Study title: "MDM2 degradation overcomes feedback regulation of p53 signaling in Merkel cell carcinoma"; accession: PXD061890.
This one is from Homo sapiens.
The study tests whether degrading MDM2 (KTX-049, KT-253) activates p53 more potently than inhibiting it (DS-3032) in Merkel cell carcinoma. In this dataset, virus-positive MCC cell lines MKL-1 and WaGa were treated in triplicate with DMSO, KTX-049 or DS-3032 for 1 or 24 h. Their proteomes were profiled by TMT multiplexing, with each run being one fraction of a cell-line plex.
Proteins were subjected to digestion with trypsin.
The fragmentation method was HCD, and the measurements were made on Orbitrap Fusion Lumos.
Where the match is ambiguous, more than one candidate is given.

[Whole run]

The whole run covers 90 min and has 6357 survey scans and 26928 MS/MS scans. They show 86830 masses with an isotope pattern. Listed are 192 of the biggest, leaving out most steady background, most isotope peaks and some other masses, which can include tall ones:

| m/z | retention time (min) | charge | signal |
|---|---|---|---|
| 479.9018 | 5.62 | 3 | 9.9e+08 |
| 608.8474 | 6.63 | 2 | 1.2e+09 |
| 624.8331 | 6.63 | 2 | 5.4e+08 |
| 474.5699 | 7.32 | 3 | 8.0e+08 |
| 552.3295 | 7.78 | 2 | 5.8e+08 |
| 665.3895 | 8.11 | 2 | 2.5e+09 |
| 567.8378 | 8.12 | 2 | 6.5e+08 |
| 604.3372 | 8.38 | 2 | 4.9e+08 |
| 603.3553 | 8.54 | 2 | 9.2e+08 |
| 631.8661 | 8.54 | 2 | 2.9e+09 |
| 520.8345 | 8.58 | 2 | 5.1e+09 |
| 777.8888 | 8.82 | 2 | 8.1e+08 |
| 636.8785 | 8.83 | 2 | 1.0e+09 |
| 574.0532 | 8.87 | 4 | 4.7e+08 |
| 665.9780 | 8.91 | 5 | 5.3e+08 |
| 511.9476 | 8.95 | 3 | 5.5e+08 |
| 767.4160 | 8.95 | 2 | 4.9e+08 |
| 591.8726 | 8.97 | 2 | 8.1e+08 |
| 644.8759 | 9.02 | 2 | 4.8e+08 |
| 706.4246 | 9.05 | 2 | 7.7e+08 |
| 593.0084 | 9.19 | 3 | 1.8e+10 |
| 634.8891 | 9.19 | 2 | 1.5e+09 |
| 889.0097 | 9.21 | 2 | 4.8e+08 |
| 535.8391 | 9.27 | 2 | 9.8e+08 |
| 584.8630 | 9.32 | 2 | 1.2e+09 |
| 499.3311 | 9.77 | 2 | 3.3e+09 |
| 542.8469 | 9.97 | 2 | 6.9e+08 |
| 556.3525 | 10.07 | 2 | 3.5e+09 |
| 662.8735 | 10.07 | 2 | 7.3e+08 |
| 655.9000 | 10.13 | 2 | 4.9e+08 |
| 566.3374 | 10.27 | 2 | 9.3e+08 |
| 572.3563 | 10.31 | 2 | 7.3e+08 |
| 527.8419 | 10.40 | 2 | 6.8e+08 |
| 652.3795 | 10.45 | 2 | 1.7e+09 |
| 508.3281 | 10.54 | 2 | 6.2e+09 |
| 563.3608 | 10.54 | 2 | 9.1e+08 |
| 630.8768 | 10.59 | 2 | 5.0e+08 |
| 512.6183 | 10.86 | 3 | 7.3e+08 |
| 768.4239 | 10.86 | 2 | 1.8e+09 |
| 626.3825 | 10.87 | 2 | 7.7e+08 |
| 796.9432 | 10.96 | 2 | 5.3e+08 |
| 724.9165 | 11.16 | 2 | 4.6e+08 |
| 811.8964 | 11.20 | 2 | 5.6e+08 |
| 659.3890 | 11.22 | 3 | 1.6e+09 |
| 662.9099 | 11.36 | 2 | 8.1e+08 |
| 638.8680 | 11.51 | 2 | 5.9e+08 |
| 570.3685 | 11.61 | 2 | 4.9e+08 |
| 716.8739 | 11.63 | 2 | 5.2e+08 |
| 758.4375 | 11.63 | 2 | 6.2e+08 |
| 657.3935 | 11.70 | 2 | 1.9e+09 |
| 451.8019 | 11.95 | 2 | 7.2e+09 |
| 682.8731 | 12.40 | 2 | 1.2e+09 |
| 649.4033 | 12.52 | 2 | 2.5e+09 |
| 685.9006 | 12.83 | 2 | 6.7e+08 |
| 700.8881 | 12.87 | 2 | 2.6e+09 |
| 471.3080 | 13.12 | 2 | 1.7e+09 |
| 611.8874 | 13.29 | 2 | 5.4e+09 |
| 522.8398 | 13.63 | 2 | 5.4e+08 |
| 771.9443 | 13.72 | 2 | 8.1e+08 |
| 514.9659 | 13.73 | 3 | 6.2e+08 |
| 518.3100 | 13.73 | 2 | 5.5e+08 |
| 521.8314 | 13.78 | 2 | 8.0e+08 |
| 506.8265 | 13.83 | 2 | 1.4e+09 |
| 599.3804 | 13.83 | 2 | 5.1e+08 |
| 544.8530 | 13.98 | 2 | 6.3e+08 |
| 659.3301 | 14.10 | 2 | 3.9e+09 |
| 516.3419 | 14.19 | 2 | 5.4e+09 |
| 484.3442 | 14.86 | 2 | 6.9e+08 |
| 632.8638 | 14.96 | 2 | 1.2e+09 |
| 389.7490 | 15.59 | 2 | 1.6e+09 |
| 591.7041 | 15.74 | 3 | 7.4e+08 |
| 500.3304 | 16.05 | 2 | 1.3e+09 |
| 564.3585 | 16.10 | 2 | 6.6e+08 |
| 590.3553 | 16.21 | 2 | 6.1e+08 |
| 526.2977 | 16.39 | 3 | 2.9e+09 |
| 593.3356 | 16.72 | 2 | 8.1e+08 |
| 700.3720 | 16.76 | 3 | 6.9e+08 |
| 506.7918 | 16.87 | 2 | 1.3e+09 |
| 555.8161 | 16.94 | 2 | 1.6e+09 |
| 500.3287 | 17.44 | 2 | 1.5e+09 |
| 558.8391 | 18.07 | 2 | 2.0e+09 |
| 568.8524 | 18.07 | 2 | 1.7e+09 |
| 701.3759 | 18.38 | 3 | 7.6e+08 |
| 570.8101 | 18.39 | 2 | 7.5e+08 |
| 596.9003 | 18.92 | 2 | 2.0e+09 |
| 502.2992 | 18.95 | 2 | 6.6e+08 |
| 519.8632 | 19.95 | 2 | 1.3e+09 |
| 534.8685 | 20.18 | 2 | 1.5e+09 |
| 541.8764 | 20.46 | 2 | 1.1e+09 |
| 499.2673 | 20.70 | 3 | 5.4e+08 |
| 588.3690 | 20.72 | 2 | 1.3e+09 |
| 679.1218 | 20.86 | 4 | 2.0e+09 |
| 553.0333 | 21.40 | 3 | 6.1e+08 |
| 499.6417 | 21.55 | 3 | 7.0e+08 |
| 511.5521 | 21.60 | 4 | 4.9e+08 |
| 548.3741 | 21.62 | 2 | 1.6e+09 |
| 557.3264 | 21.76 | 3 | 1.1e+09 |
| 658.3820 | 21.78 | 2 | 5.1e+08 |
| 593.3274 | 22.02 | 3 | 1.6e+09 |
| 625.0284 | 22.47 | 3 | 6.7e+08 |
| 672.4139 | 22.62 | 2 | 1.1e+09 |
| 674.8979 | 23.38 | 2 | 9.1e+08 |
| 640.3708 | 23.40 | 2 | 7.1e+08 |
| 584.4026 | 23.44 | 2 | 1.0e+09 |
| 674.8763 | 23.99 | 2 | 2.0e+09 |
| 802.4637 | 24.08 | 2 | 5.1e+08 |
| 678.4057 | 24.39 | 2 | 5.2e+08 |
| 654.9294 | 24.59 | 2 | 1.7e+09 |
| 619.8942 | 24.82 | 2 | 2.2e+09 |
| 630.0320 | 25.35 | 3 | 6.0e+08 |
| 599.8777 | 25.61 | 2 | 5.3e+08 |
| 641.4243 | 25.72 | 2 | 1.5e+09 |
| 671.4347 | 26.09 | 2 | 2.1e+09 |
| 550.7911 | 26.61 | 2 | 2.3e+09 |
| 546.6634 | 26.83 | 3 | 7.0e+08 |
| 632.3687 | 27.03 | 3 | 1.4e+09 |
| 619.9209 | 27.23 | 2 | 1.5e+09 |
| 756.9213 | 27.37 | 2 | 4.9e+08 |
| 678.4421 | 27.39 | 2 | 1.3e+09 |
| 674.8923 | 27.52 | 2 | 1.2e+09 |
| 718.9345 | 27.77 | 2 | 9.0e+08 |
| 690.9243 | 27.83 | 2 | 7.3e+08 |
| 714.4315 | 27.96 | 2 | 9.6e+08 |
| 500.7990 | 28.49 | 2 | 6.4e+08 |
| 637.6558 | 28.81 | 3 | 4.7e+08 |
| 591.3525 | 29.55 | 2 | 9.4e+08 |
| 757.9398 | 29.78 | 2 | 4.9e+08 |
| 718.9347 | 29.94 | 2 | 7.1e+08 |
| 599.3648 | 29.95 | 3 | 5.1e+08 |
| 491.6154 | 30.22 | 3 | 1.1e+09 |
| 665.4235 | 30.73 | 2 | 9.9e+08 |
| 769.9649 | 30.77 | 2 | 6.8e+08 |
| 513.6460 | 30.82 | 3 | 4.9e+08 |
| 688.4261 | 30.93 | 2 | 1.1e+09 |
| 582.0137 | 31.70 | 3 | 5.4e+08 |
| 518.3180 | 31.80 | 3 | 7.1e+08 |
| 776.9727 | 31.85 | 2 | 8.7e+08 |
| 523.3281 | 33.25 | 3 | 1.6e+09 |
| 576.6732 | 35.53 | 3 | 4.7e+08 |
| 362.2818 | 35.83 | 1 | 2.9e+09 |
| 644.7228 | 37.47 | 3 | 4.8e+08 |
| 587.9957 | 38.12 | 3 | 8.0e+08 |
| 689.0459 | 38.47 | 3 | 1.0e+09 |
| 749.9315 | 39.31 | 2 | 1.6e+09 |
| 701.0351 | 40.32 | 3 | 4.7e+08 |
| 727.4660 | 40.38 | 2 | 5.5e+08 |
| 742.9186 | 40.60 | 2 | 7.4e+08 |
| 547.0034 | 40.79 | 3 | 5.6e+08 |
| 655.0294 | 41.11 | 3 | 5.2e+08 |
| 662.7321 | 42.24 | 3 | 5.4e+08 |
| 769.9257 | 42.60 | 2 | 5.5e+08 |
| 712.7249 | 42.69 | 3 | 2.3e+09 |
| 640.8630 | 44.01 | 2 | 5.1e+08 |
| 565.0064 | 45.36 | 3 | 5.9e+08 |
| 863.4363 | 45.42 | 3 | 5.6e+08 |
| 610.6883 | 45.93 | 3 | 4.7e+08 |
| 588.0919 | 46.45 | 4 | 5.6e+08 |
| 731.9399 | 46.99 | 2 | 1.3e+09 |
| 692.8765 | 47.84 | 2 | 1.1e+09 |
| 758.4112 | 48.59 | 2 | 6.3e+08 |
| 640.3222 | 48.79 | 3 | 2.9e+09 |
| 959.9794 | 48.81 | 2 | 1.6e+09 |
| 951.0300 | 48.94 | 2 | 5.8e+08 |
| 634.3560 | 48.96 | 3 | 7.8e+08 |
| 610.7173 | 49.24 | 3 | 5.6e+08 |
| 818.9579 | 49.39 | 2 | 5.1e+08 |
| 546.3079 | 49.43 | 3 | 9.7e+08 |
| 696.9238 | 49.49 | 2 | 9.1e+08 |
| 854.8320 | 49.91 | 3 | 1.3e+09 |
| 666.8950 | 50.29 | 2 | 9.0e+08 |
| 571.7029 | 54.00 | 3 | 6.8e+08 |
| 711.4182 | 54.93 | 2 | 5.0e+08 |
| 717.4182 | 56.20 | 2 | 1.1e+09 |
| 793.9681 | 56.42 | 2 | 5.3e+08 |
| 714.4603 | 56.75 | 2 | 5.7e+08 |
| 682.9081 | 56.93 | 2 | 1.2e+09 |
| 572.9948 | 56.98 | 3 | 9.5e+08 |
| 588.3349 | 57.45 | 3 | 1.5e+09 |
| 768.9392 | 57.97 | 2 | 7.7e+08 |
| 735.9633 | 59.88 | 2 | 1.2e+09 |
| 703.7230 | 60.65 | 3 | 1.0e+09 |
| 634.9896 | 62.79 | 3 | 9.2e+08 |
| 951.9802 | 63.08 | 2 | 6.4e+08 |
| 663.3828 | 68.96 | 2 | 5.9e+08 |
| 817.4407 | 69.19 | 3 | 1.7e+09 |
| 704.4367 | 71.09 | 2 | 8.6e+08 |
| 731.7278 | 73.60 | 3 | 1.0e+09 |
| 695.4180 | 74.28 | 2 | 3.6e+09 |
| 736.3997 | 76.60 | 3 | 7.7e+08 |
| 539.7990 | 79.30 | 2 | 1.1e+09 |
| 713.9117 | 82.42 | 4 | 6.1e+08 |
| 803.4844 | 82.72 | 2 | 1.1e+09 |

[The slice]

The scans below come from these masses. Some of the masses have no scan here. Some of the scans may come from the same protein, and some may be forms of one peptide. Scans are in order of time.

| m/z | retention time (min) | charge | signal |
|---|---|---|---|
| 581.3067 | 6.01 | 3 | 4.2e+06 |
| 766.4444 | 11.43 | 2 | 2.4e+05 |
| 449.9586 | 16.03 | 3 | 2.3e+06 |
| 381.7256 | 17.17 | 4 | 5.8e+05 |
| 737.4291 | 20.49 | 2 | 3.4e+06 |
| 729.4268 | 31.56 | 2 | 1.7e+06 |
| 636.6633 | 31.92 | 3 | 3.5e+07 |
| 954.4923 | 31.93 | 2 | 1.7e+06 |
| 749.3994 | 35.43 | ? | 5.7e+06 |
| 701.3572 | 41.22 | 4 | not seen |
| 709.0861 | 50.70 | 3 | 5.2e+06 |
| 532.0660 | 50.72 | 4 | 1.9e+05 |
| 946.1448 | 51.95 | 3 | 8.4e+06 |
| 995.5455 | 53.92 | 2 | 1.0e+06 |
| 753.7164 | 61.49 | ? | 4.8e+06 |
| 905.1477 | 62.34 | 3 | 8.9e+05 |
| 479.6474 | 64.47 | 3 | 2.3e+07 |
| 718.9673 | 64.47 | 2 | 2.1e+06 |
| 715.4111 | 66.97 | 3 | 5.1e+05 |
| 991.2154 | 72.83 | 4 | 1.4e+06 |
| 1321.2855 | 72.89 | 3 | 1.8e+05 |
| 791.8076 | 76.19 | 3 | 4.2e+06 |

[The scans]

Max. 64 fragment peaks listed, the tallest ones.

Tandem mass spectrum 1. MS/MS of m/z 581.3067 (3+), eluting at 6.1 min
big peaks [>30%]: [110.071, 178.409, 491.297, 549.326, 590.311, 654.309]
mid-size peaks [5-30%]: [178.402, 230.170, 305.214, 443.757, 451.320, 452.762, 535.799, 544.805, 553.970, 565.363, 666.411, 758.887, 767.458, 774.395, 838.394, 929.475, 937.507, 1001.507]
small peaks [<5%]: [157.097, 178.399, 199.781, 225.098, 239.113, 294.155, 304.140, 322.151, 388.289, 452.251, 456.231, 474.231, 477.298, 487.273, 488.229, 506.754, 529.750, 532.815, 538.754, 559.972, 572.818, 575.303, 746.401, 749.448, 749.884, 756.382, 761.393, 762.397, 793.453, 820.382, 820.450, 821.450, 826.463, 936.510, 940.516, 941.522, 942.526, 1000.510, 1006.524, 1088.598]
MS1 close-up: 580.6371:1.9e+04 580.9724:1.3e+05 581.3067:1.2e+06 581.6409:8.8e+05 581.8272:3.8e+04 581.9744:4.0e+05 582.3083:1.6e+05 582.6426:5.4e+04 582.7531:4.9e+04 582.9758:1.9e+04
Suggested sequence: [TMTpro]-M[Oxidation]SDPSHTTNK[TMTpro] [0.99]
Protein: Nucleosome-remodeling factor subunit BPTF (BPTF, Q12830)
Interpreted peaks: 110.071 [Imm-H], 304.140 [int. PSH-H2O], 305.214 [intact tag], 322.151 [int. PSH], 443.757 [y5-H2O++], 451.320 [y1], 452.251 [b1], 452.762 [y5++], 487.273 [y6-H2O++], 488.229 [b6++], 529.750 [b7-H2O++], 535.799 [y7-H2O++], 538.754 [b7++], 544.805 [y7++], 559.972 [precursor-CH4SO+++], 565.363 [y2], 575.303 [precursor-H2O+++], 590.311 [b3-CH4SO], 654.309 [b3], 666.411 [y3], 749.448 [y4-H2O], 767.458 [y4], 774.395 [b5-CH4SO], 820.382 [b5-H2O], 838.394 [b5], 1088.598 [y7]

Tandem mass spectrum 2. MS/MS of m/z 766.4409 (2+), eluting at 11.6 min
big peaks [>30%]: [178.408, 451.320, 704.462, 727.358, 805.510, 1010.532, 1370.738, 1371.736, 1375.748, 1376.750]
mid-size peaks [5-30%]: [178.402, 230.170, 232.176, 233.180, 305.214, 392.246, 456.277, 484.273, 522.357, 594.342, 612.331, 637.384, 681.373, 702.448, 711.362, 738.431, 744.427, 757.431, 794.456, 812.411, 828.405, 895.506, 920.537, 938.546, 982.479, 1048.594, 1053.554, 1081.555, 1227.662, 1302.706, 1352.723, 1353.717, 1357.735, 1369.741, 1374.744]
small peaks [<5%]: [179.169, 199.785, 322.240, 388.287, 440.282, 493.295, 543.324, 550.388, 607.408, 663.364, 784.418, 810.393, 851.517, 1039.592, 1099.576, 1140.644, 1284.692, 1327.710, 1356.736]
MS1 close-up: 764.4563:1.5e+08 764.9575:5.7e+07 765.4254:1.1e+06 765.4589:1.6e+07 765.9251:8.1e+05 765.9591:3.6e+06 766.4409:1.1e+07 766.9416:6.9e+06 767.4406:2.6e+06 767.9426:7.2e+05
Suggested sequence: [TMTpro]-STTSITDAK[TMTpro] [0.90]
Protein: Anillin (ANLN, Q9NQW6)
Interpreted peaks: 305.214 [intact tag], 392.246 [b1], 451.320 [y1], 493.295 [b2], 522.357 [y2], 594.342 [b3], 637.384 [y3], 663.364 [b4-H2O], 681.373 [b4], 738.431 [y4], 794.456 [b5], 851.517 [y5], 895.506 [b6], 920.537 [y6-H2O], 938.546 [y6], 1010.532 [b7], 1039.592 [y7], 1140.644 [y8]

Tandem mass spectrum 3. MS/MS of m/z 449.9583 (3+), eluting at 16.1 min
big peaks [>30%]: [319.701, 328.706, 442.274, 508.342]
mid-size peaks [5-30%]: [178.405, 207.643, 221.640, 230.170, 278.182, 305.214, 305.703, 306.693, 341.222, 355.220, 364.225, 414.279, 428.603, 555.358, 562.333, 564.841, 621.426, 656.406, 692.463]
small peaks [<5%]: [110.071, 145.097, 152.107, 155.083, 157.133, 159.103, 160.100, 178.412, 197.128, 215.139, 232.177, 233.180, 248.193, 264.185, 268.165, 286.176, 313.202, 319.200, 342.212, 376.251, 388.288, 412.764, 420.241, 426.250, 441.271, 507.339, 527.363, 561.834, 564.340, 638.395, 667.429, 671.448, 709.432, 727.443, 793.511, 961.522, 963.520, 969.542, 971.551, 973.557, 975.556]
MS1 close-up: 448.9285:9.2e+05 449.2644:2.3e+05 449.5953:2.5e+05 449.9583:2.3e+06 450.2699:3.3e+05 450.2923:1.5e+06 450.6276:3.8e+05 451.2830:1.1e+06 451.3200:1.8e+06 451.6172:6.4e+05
Suggested sequence: [TMTpro]-HLTALGK[TMTpro] [0.95]
Protein: Terminal uridylyltransferase 7 (TUT7, Q5VYS8)
Interpreted peaks: 110.071 [Imm-H], 197.128 [int. LT-H2O], 215.139 [int. LT], 221.640 [b1++], 268.165 [int. LTA-H2O], 278.182 [b2++], 286.176 [int. LTA], 305.214 [intact tag], 319.701 [b3-H2O++], 328.706 [b3++], 355.220 [b4-H2O++], 364.225 [b4++], 414.279 [a1], 442.274 [b1], 508.342 [y2], 527.363 [a2], 555.358 [b2], 621.426 [y3], 638.395 [b3-H2O], 656.406 [b3], 692.463 [y4], 709.432 [b4-H2O], 727.443 [b4], 793.511 [y5]

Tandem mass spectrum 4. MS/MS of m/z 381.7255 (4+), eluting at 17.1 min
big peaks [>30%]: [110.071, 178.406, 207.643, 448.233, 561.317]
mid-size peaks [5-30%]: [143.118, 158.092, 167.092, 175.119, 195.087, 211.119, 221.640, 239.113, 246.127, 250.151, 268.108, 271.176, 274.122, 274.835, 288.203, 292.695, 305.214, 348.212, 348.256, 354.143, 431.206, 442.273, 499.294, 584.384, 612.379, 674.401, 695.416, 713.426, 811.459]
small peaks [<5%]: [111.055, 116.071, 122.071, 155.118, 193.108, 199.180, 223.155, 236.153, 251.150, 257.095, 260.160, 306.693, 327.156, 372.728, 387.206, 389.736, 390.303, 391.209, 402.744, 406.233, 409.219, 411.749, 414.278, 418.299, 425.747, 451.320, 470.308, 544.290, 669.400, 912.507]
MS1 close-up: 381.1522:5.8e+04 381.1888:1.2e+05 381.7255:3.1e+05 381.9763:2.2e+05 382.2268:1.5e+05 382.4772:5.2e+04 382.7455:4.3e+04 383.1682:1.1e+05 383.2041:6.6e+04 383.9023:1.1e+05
Suggested sequence: [TMTpro]-HGITHIIC[Carbamidomethyl]IR [0.99]
Protein: Serine/threonine/tyrosine-interacting protein (STYX, Q8WUJ0)
Interpreted peaks: 110.071 [Imm-H], 158.092 [y1-NH3], 175.119 [y1], 211.119 [int. TH-CO], 221.640 [b1++], 223.155 [int. HI-CO], 239.113 [int. TH], 246.127 [int. IC[Carbamidomethyl]-CO], 250.151 [b2++], 251.150 [int. HI], 271.176 [y2-NH3], 274.122 [int. IC[Carbamidomethyl]], 288.203 [y2], 305.214 [intact tag], 306.693 [b3++], 348.212 [b4-H2O++], 387.206 [int. IIC[Carbamidomethyl]], 406.233 [y6++], 409.219 [int. GITH], 414.278 [a1], 425.747 [b5++], 431.206 [y3-NH3], 442.273 [b1], 448.233 [y3], 499.294 [b2], 544.290 [y4-NH3], 561.317 [y4], 584.384 [a3], 612.379 [b3], 674.401 [y5], 695.416 [b4-H2O], 713.426 [b4], 811.459 [y6], 912.507 [y7]

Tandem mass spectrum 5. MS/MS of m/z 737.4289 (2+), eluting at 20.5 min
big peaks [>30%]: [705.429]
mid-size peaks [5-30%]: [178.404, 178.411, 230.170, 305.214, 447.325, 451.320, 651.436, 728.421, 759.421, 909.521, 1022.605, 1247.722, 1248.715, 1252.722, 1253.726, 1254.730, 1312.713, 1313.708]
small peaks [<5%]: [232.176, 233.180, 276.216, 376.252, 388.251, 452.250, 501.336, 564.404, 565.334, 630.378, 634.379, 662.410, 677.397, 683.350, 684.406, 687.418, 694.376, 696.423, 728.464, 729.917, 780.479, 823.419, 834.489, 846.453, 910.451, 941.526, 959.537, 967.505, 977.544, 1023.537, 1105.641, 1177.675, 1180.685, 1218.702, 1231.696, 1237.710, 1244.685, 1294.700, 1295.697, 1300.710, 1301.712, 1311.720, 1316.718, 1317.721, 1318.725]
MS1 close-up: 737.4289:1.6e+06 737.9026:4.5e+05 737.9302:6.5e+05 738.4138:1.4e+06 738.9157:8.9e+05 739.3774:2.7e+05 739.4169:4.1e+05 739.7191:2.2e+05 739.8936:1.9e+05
Suggested sequence: [TMTpro]-M[Oxidation]IEESLK[TMTpro] [0.99]
Protein: Centriole and centriolar satellite protein OFD1 (OFD1, O75665)
Interpreted peaks: 305.214 [intact tag], 451.320 [y1], 452.250 [b1], 501.336 [b2-CH4SO], 564.404 [y2], 565.334 [b2], 630.378 [b3-CH4SO], 651.436 [y3], 694.376 [b3], 705.429 [precursor-CH4SO++], 728.421 [precursor-H2O++], 759.421 [b4-CH4SO], 780.479 [y4], 823.419 [b4], 846.453 [b5-CH4SO], 909.521 [y5], 910.451 [b5], 959.537 [b6-CH4SO], 1022.605 [y6], 1023.537 [b6]

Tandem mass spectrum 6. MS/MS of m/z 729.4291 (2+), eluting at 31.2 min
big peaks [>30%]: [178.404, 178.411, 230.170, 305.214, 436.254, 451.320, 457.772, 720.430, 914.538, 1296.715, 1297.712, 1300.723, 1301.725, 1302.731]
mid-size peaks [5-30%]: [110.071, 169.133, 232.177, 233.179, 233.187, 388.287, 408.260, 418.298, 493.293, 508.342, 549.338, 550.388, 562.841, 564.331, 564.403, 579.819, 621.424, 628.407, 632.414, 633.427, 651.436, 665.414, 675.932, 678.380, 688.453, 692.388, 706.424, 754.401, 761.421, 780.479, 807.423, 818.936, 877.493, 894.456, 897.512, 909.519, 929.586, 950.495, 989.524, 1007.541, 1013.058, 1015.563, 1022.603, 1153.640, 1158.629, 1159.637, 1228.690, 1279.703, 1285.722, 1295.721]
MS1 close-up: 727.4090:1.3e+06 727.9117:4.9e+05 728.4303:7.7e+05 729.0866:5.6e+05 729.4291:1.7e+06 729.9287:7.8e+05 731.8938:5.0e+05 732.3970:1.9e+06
Compared with scan 5, the neutral mass is about 16.00 Da lighter. Recurring here: that scan's y1, y2, y3, y4, y5 and y6. Moved by the same mass: that scan's b1 to 436.254, b2 to 549.338, b3 to 678.380, b4 to 807.423, b5 to 894.456.
Suggested sequence: [TMTpro]-MIEESLK[TMTpro] [0.99]
Protein: Centriole and centriolar satellite protein OFD1 (OFD1, O75665)
Interpreted peaks: 305.214 [intact tag], 408.260 [a1], 436.254 [b1], 451.320 [y1], 549.338 [b2], 564.403 [y2], 633.427 [y3-H2O], 651.436 [y3], 678.380 [b3], 720.430 [precursor-H2O++], 780.479 [y4], 807.423 [b4], 894.456 [b5], 909.519 [y5], 989.524 [b6-H2O], 1007.541 [b6], 1022.603 [y6]
Further peaks fit a co-eluting peptide: [TMTpro]-ALRPGDLPPSPDDVK[TMTpro] [z=3] - 550.388 [y2], 665.414 [y3], 877.493 [y5], 914.538 [b6], 1158.629 [y8]

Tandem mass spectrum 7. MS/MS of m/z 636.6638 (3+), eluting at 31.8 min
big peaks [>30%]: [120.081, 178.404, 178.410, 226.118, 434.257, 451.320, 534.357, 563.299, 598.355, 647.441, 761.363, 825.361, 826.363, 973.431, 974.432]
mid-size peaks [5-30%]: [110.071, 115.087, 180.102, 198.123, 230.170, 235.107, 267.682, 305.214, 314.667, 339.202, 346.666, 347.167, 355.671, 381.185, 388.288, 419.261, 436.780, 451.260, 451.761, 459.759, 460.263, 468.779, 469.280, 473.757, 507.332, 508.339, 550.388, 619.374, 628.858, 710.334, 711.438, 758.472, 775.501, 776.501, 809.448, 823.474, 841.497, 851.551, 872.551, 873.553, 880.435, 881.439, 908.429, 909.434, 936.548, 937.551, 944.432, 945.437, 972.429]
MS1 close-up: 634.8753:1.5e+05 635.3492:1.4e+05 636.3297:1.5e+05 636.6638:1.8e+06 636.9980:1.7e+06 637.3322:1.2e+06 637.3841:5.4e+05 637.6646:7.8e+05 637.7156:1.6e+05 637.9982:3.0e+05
Suggested sequence: [TMTpro]-EEM[Oxidation]DFPQLM[Oxidation]K[TMTpro] [0.99]
Protein: Eukaryotic translation initiation factor 3 subunit D (EIF3D, O15371)
Interpreted peaks: 120.081 [Imm-F], 305.214 [intact tag], 339.202 [int. PQL], 434.257 [b1], 436.780 [y5-CH4SO++], 451.320 [y1], 460.263 [y5-NH3++], 468.779 [y5++], 534.357 [y2-CH4SO], 563.299 [b2], 598.355 [y2], 647.441 [y3-CH4SO], 710.334 [b3], 711.438 [y3], 761.363 [b4-CH4SO], 775.501 [y4-CH4SO], 825.361 [b4], 826.363 [b4 iso1], 872.551 [y5-CH4SO], 873.553 [y5-CH4SO iso1], 908.429 [b5-CH4SO], 936.548 [y5], 944.432 [a5], 972.429 [b5]

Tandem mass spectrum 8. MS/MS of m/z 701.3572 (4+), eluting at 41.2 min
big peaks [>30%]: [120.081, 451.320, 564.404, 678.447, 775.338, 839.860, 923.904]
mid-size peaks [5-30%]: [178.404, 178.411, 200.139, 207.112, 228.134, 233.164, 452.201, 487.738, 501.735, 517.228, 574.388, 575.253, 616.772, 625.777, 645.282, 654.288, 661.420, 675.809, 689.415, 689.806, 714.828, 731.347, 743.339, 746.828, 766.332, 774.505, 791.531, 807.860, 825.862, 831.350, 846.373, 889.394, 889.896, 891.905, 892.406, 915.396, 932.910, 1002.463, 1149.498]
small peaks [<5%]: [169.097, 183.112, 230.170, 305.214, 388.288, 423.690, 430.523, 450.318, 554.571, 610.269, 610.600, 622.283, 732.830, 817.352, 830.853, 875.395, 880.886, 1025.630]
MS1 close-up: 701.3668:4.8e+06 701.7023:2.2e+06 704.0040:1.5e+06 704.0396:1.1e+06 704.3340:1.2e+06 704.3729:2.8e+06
Suggested sequence: [TMTpro]-C[Carbamidomethyl]EHDGVM[Oxidation]TGANGEVSFINIK[TMTpro] [0.99]
Protein: Eukaryotic translation initiation factor 3 subunit D (EIF3D, O15371)
Interpreted peaks: 120.081 [Imm-F], 200.139 [int. IN-CO], 228.134 [int. IN], 305.214 [intact tag], 423.690 [b4++], 451.320 [y1], 452.201 [b5++], 501.735 [b6++], 564.404 [y2], 575.253 [b7++], 616.772 [b8-H2O++], 625.777 [b8++], 645.282 [b9-H2O++], 654.288 [b9++], 661.420 [y3-NH3], 678.447 [y3], 689.806 [b10++], 731.347 [b3], 746.828 [b11++], 766.332 [b12-H2O++], 774.505 [y4-NH3], 775.338 [b12++], 791.531 [y4], 830.853 [b13-H2O++], 831.350 [b13-NH3++], 839.860 [b13++], 846.373 [b4], 880.886 [b14-NH3++], 889.394 [b14++], 889.896 [b14++ iso1], 923.904 [b15-H2O++], 932.910 [b15++], 1002.463 [b6], 1025.630 [y6], 1149.498 [b7]

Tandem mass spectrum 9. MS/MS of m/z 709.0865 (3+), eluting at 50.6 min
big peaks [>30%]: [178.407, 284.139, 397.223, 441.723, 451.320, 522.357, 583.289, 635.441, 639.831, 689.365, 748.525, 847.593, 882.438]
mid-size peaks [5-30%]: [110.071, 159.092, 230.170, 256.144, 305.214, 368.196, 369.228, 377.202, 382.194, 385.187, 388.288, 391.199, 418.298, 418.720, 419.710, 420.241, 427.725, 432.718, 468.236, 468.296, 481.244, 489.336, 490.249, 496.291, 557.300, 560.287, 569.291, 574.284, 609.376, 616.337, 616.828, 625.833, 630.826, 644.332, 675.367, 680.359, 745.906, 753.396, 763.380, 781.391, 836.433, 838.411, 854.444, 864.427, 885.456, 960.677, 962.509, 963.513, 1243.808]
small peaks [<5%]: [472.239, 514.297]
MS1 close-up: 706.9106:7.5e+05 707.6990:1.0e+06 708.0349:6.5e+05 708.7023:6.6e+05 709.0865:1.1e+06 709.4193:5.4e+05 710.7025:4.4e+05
Suggested sequence: [TMTpro]-DHSHTPWIVIIAK[TMTpro] [0.99]
Protein: NEDD8-activating enzyme E1 regulatory subunit (NAE1, Q13564)
Interpreted peaks: 110.071 [Imm-H], 159.092 [Imm-W], 256.144 [int. PW-CO], 284.139 [int. PW], 305.214 [intact tag], 382.194 [b4-H2O++], 385.187 [int. TPW], 391.199 [b4++], 397.223 [int. PWI], 420.241 [b1], 432.718 [b5-H2O++], 441.723 [b5++], 451.320 [y1], 481.244 [b6-H2O++], 490.249 [b6++], 496.291 [int. PWIV], 522.357 [y2], 557.300 [b2], 574.284 [b7-H2O++], 583.289 [b7++], 609.376 [int. PWIVI], 616.337 [a3], 630.826 [b8-H2O++], 635.441 [y3], 639.831 [b8++], 644.332 [b3], 680.359 [b9-H2O++], 689.365 [b9++], 745.906 [b10++], 748.525 [y4], 753.396 [a4], 763.380 [b4-H2O], 781.391 [b4], 847.593 [y5], 854.444 [a5], 864.427 [b5-H2O], 882.438 [b5], 960.677 [y6], 1243.808 [y8]

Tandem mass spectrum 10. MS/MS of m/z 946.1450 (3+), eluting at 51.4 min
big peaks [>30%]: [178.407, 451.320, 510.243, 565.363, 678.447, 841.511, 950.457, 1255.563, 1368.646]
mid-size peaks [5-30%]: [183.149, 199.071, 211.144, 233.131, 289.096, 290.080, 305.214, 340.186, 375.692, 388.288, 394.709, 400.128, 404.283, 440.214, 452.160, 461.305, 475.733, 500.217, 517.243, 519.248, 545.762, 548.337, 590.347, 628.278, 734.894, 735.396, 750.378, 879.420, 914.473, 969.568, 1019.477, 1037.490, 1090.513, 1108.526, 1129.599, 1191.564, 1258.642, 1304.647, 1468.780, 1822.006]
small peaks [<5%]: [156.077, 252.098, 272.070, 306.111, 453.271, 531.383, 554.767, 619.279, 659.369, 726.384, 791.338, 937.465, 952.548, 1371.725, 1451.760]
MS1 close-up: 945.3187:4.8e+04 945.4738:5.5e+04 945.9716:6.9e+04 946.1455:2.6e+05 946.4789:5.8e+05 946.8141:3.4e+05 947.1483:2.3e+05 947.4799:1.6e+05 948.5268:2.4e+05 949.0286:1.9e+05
Suggested sequence: [TMTpro]-VGEC[Carbamidomethyl]EASAM[Oxidation]LPLEC[Carbamidomethyl]QYLNK[TMTpro] [0.99]
Protein: Negative elongation factor A (NELFA, Q9H3P2)
Interpreted peaks: 183.149 [int. LP-CO], 211.144 [int. LP], 272.070 [int. EC[Carbamidomethyl]-H2O], 289.096 [int. C[Carbamidomethyl]Q], 290.080 [int. EC[Carbamidomethyl]], 305.214 [intact tag], 306.111 [int. SAM[Oxidation]], 340.186 [int. PLE], 404.283 [b1], 451.320 [y1], 452.160 [int. C[Carbamidomethyl]QY], 453.271 [int. LPLE], 461.305 [b2], 500.217 [int. PLEC[Carbamidomethyl]], 548.337 [y2-NH3], 565.363 [y2], 590.347 [b3], 628.278 [int. PLEC[Carbamidomethyl]Q], 678.447 [y3], 726.384 [y9-NH3++], 734.894 [y9++], 735.396 [y9++ iso1], 750.378 [b4], 791.338 [int. PLEC[Carbamidomethyl]QY], 841.511 [y4], 879.420 [b5], 950.457 [b6], 952.548 [y5-NH3], 969.568 [y5], 1019.477 [b7-H2O], 1037.490 [b7], 1090.513 [b8-H2O], 1108.526 [b8], 1129.599 [y6], 1191.564 [b9-CH4SO], 1255.563 [b9], 1258.642 [y7], 1304.647 [b10-CH4SO], 1368.646 [b10], 1371.725 [y8], 1451.760 [y9-NH3], 1468.780 [y9]

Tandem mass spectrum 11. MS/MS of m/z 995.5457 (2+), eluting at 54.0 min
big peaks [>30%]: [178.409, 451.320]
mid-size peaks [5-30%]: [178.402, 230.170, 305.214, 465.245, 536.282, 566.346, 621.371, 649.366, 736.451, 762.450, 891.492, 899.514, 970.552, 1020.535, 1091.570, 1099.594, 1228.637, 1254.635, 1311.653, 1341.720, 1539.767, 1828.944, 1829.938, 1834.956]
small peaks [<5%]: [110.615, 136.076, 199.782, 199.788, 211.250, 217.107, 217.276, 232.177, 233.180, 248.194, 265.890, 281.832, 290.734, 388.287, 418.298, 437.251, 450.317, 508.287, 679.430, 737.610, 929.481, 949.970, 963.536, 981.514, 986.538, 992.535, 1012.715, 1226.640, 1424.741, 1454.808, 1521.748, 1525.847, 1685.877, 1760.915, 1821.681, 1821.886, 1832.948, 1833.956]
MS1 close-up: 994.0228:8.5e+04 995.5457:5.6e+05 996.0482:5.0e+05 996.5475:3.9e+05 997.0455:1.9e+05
Suggested sequence: [TMTpro]-C[Carbamidomethyl]ALIEEAYGLDK[TMTpro] [0.99]
Protein: Importin subunit alpha-5 (KPNA1, P52294) (or a close relative)
Interpreted peaks: 136.076 [Imm-Y], 305.214 [intact tag], 437.251 [a1], 451.320 [y1], 465.245 [b1], 508.287 [a2], 536.282 [b2], 566.346 [y2], 621.371 [a3], 649.366 [b3], 679.430 [y3], 736.451 [y4], 762.450 [b4], 891.492 [b5], 899.514 [y5], 970.552 [y6], 986.538 [precursor-H2O++], 992.535 [a6], 1020.535 [b6], 1091.570 [b7], 1099.594 [y7], 1226.640 [a8], 1228.637 [y8], 1254.635 [b8], 1311.653 [b9], 1341.720 [y9], 1424.741 [b10], 1454.808 [y10], 1521.748 [b11-H2O], 1525.847 [y11], 1539.767 [b11]

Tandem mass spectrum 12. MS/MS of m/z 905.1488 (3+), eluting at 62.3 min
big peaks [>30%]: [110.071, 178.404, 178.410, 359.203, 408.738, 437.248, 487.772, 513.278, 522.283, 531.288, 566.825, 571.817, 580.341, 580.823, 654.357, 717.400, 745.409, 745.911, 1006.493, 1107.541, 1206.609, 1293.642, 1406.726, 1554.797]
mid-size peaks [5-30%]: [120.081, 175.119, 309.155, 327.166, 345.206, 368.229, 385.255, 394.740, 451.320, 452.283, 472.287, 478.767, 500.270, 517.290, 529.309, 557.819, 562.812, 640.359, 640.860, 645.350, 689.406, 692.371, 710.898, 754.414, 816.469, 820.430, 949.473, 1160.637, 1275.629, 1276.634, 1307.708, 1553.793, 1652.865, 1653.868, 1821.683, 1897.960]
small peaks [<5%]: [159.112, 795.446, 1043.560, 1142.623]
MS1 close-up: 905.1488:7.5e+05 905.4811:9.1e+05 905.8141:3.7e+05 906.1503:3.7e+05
Suggested sequence: [TMTpro]-FQHVGTSVFLSVTGEQYGSPIR [0.99]
Protein: Stromal cell-derived factor 2-like protein 1 (SDF2L1, Q9HCN8)
Interpreted peaks: 110.071 [Imm-H], 120.081 [Imm-F], 175.119 [y1], 359.203 [b3++], 368.229 [y3-NH3], 385.255 [y3], 408.738 [b4++], 437.248 [b5++], 452.283 [b1], 472.287 [y4], 478.767 [b6-H2O++], 487.772 [b6++], 522.283 [b7-H2O++], 529.309 [y5], 531.288 [b7++], 571.817 [b8-H2O++], 580.341 [b2], 580.823 [b8++], 645.350 [b9-H2O++], 654.357 [b9++], 689.406 [a3], 692.371 [y6], 710.898 [b10++], 717.400 [b3], 745.409 [b11-H2O++], 745.911 [b11-H2O++ iso1], 754.414 [b11++], 816.469 [b4], 820.430 [y7], 949.473 [y8], 1006.493 [y9], 1043.560 [b7-H2O], 1107.541 [y10], 1142.623 [b8-H2O], 1160.637 [b8], 1206.609 [y11], 1275.629 [y12-H2O], 1276.634 [y12-H2O iso1], 1293.642 [y12], 1307.708 [b9], 1406.726 [y13], 1553.793 [y14], 1554.797 [y14 iso1], 1652.865 [y15], 1653.868 [y15 iso1], 1897.960 [y18]

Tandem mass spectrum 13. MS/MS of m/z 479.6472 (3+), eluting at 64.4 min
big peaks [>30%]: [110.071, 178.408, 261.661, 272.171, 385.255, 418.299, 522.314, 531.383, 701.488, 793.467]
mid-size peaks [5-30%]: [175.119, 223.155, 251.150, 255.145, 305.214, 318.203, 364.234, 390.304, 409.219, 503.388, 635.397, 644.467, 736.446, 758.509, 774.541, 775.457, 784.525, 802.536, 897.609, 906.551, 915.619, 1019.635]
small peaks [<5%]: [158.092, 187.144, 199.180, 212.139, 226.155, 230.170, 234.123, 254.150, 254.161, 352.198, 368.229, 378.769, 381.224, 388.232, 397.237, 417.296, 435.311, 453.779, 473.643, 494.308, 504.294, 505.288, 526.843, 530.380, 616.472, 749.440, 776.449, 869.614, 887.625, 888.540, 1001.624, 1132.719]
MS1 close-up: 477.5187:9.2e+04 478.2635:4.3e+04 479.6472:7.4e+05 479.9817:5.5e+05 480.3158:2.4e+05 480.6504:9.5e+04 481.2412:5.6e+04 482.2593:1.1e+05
Suggested sequence: [TMTpro]-LLLGTLHLPR [0.99]
Protein: Negative elongation factor A (NELFA, Q9H3P2)
Interpreted peaks: 110.071 [Imm-H], 158.092 [y1-NH3], 175.119 [y1], 223.155 [int. LH-CO], 251.150 [int. LH], 254.161 [y2-H2O], 255.145 [y2-NH3], 261.661 [y4++], 272.171 [y2], 305.214 [intact tag], 318.203 [y5++], 352.198 [int. TLH], 364.234 [int. LHL], 368.229 [y3-NH3], 385.255 [y3], 388.232 [y7-H2O++], 390.304 [a1], 397.237 [y7++], 409.219 [int. GTLH], 418.299 [b1], 453.779 [y8++], 473.643 [precursor-H2O+++], 503.388 [a2], 505.288 [y4-NH3], 522.314 [y4], 526.843 [b7++], 531.383 [b2], 616.472 [a3], 635.397 [y5], 644.467 [b3], 701.488 [b4], 736.446 [y6], 774.541 [a5], 775.457 [y7-H2O], 784.525 [b5-H2O], 793.467 [y7], 802.536 [b5], 887.625 [a6], 888.540 [y8-H2O], 897.609 [b6-H2O], 906.551 [y8], 915.619 [b6], 1001.624 [y9-H2O], 1019.635 [y9]

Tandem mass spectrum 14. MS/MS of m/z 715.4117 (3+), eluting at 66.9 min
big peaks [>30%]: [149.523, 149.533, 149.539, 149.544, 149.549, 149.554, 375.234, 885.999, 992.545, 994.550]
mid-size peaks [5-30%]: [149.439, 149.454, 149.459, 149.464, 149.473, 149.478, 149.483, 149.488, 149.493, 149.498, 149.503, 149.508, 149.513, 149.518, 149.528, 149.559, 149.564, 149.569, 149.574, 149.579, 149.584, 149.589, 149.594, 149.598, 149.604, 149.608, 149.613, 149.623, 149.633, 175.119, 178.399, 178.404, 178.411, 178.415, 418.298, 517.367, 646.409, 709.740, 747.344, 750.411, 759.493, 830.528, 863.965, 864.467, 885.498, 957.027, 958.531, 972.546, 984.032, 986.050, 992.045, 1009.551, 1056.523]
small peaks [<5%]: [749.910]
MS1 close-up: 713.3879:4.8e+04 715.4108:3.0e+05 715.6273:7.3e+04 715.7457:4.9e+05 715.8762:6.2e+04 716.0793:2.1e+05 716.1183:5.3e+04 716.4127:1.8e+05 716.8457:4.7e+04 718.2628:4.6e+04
Suggested sequence: [TMTpro]-IVELAQLGIRPC[Carbamidomethyl]DISR [0.90]
Protein: Paired box protein Pax-1 (PAX1, P15863) (or a close relative)
Interpreted peaks: 175.119 [y1], 375.234 [y3], 418.298 [b1], 517.367 [b2], 646.409 [b3], 709.740 [precursor-NH3+++], 747.344 [y6], 749.910 [y13++], 750.411 [y13++ iso1], 759.493 [b4], 830.528 [b5], 863.965 [y15++], 864.467 [y15++ iso1], 885.498 [b13++], 885.999 [b13++ iso1], 1056.523 [y9-NH3]

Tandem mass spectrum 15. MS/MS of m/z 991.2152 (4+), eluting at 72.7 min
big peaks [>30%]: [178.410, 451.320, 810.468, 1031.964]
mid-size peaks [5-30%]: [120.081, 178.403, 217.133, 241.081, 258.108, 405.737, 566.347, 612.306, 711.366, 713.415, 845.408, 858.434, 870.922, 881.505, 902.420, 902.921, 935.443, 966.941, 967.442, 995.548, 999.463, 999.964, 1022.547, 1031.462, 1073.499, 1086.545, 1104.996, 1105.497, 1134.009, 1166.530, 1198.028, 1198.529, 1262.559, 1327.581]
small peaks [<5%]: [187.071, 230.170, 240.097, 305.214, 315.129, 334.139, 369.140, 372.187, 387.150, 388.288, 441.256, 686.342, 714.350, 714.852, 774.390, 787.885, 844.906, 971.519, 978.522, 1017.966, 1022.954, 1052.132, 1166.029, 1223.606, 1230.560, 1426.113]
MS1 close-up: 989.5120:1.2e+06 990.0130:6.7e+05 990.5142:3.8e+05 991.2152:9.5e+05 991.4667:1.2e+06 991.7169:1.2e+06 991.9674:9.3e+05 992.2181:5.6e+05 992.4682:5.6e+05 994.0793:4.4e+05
Suggested sequence: [TMTpro]-M[Oxidation]TSAFIDHFGFNDEEFGEQEESVNAPFDK[TMTpro] [0.99]
Protein: Serine/threonine-protein phosphatase 6 regulatory subunit 1 (PPP6R1, Q9UPN7)
Interpreted peaks: 120.081 [Imm-F], 187.071 [int. GE], 240.097 [int. EQ-H2O], 258.108 [int. EQ], 305.214 [intact tag], 315.129 [int. GEQ], 334.139 [int. EFG], 369.140 [int. EQE-H2O], 372.187 [int. SVNA], 387.150 [int. EQE], 405.737 [y4++], 441.256 [y5++], 451.320 [y1], 566.347 [y2], 612.306 [b8++], 711.366 [b4], 713.415 [y3], 714.350 [b10++], 714.852 [b10++ iso1], 787.885 [b11++], 810.468 [y4], 844.906 [b12++], 845.408 [b12++ iso1], 858.434 [b5], 881.505 [y5], 902.420 [b13++], 902.921 [b13++ iso1], 966.941 [b14++], 967.442 [b14++ iso1], 971.519 [b6], 978.522 [y6-NH3], 995.548 [y6], 1022.547 [b7-CH4SO], 1022.954 [b15-NH3++], 1031.462 [b15++], 1031.964 [b15++ iso1], 1086.545 [b7], 1104.996 [b16++], 1105.497 [b16++ iso1], 1198.028 [b18++], 1198.529 [b18++ iso1], 1223.606 [b8], 1426.113 [b22-NH3++]

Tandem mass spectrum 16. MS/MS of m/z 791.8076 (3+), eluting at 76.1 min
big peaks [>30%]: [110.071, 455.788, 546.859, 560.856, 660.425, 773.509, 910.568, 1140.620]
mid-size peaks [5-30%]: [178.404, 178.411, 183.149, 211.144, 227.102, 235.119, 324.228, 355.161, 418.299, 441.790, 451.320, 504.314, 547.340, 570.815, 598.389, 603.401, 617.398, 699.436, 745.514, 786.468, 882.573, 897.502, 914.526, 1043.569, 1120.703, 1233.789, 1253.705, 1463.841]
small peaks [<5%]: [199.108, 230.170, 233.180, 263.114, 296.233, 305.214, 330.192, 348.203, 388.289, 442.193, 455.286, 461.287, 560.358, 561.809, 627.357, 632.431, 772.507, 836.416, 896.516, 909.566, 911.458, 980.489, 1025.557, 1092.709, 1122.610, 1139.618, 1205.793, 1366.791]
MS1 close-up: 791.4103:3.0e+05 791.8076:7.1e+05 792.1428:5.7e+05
Suggested sequence: [TMTpro]-LELLHPIIPEQSTFK[TMTpro] [0.99]
Protein: Protein SGT1 homolog (SUGT1, Q9Y2Z0)
Interpreted peaks: 110.071 [Imm-H], 183.149 [int. PI-CO], 199.108 [int. PE-CO], 211.144 [int. PI], 227.102 [int. PE], 235.119 [int. HP], 305.214 [intact tag], 324.228 [int. PII], 348.203 [int. LHP], 355.161 [int. PEQ], 418.299 [b1], 442.193 [int. PEQS], 451.320 [y1], 455.788 [b5++], 461.287 [int. LLHP], 504.314 [b6++], 547.340 [b2], 560.856 [b7++], 561.809 [y7-H2O++], 570.815 [y7++], 598.389 [y2], 617.398 [b8++], 627.357 [y8++], 632.431 [a3], 660.425 [b3], 699.436 [y3], 745.514 [a4], 773.509 [b4], 786.468 [y4], 882.573 [a5], 896.516 [y5-H2O], 897.502 [y5-NH3], 910.568 [b5], 914.526 [y5], 1025.557 [y6-H2O], 1043.569 [y6], 1092.709 [a7], 1120.703 [b7], 1122.610 [y7-H2O], 1140.620 [y7], 1205.793 [a8], 1233.789 [b8], 1253.705 [y8], 1366.791 [y9], 1463.841 [y10]

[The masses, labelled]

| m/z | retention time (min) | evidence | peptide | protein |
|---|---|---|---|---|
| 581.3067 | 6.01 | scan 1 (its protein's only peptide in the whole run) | [TMTpro]-M[Oxidation]SDPSHTTNK[TMTpro] | BPTF (rests on one peptide) |
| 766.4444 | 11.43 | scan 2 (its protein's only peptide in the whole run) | [TMTpro]-STTSITDAK[TMTpro] | ANLN (rests on one peptide) |
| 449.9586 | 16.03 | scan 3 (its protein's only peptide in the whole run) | [TMTpro]-HLTALGK[TMTpro] | TUT7 (rests on one peptide) |
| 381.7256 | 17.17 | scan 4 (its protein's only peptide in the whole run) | [TMTpro]-HGITHIIC[Carbamidomethyl]IR | STYX (rests on one peptide) |
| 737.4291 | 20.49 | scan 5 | [TMTpro]-M[Oxidation]IEESLK[TMTpro] | OFD1 |
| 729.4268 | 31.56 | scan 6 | [TMTpro]-MIEESLK[TMTpro] | OFD1 |
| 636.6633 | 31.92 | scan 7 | [TMTpro]-EEM[Oxidation]DFPQLM[Oxidation]K[TMTpro] | EIF3D |
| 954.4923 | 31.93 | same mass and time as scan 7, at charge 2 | [TMTpro]-EEM[Oxidation]DFPQLM[Oxidation]K[TMTpro] | EIF3D |
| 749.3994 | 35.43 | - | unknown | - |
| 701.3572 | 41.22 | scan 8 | [TMTpro]-C[Carbamidomethyl]EHDGVM[Oxidation]TGANGEVSFINIK[TMTpro] | EIF3D |
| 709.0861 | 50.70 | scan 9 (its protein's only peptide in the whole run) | [TMTpro]-DHSHTPWIVIIAK[TMTpro] | NAE1 (rests on one peptide) |
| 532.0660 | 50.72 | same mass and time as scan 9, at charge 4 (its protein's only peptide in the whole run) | [TMTpro]-DHSHTPWIVIIAK[TMTpro] | NAE1 (rests on one peptide) |
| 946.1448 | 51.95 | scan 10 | [TMTpro]-VGEC[Carbamidomethyl]EASAM[Oxidation]LPLEC[Carbamidomethyl]QYLNK[TMTpro] | NELFA |
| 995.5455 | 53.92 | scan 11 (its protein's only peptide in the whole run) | [TMTpro]-C[Carbamidomethyl]ALIEEAYGLDK[TMTpro] | KPNA1 (or a close relative) (rests on one peptide) |
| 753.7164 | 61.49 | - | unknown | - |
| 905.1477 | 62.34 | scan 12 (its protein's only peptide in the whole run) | [TMTpro]-FQHVGTSVFLSVTGEQYGSPIR | SDF2L1 (rests on one peptide) |
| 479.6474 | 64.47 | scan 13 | [TMTpro]-LLLGTLHLPR | NELFA |
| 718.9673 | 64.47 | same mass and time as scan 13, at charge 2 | [TMTpro]-LLLGTLHLPR | NELFA |
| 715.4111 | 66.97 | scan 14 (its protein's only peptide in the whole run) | [TMTpro]-IVELAQLGIRPC[Carbamidomethyl]DISR | PAX1 (or a close relative) (rests on one peptide) |
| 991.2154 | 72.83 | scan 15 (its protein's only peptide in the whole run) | [TMTpro]-M[Oxidation]TSAFIDHFGFNDEEFGEQEESVNAPFDK[TMTpro] | PPP6R1 (rests on one peptide) |
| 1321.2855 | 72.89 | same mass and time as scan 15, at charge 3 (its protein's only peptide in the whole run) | [TMTpro]-M[Oxidation]TSAFIDHFGFNDEEFGEQEESVNAPFDK[TMTpro] | PPP6R1 (rests on one peptide) |
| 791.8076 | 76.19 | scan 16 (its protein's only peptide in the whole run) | [TMTpro]-LELLHPIIPEQSTFK[TMTpro] | SUGT1 (rests on one peptide) |

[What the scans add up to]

- Scans 7 and 8: 2 peptides of Eukaryotic translation initiation factor 3 subunit D (EIF3D, O15371). These scans cover residues 172-181 and 375-394 of its 548 residues.
- Scans 10 and 13: 2 peptides of Negative elongation factor A (NELFA, Q9H3P2). These scans cover residues 56-65 and 128-146 of its 528 residues.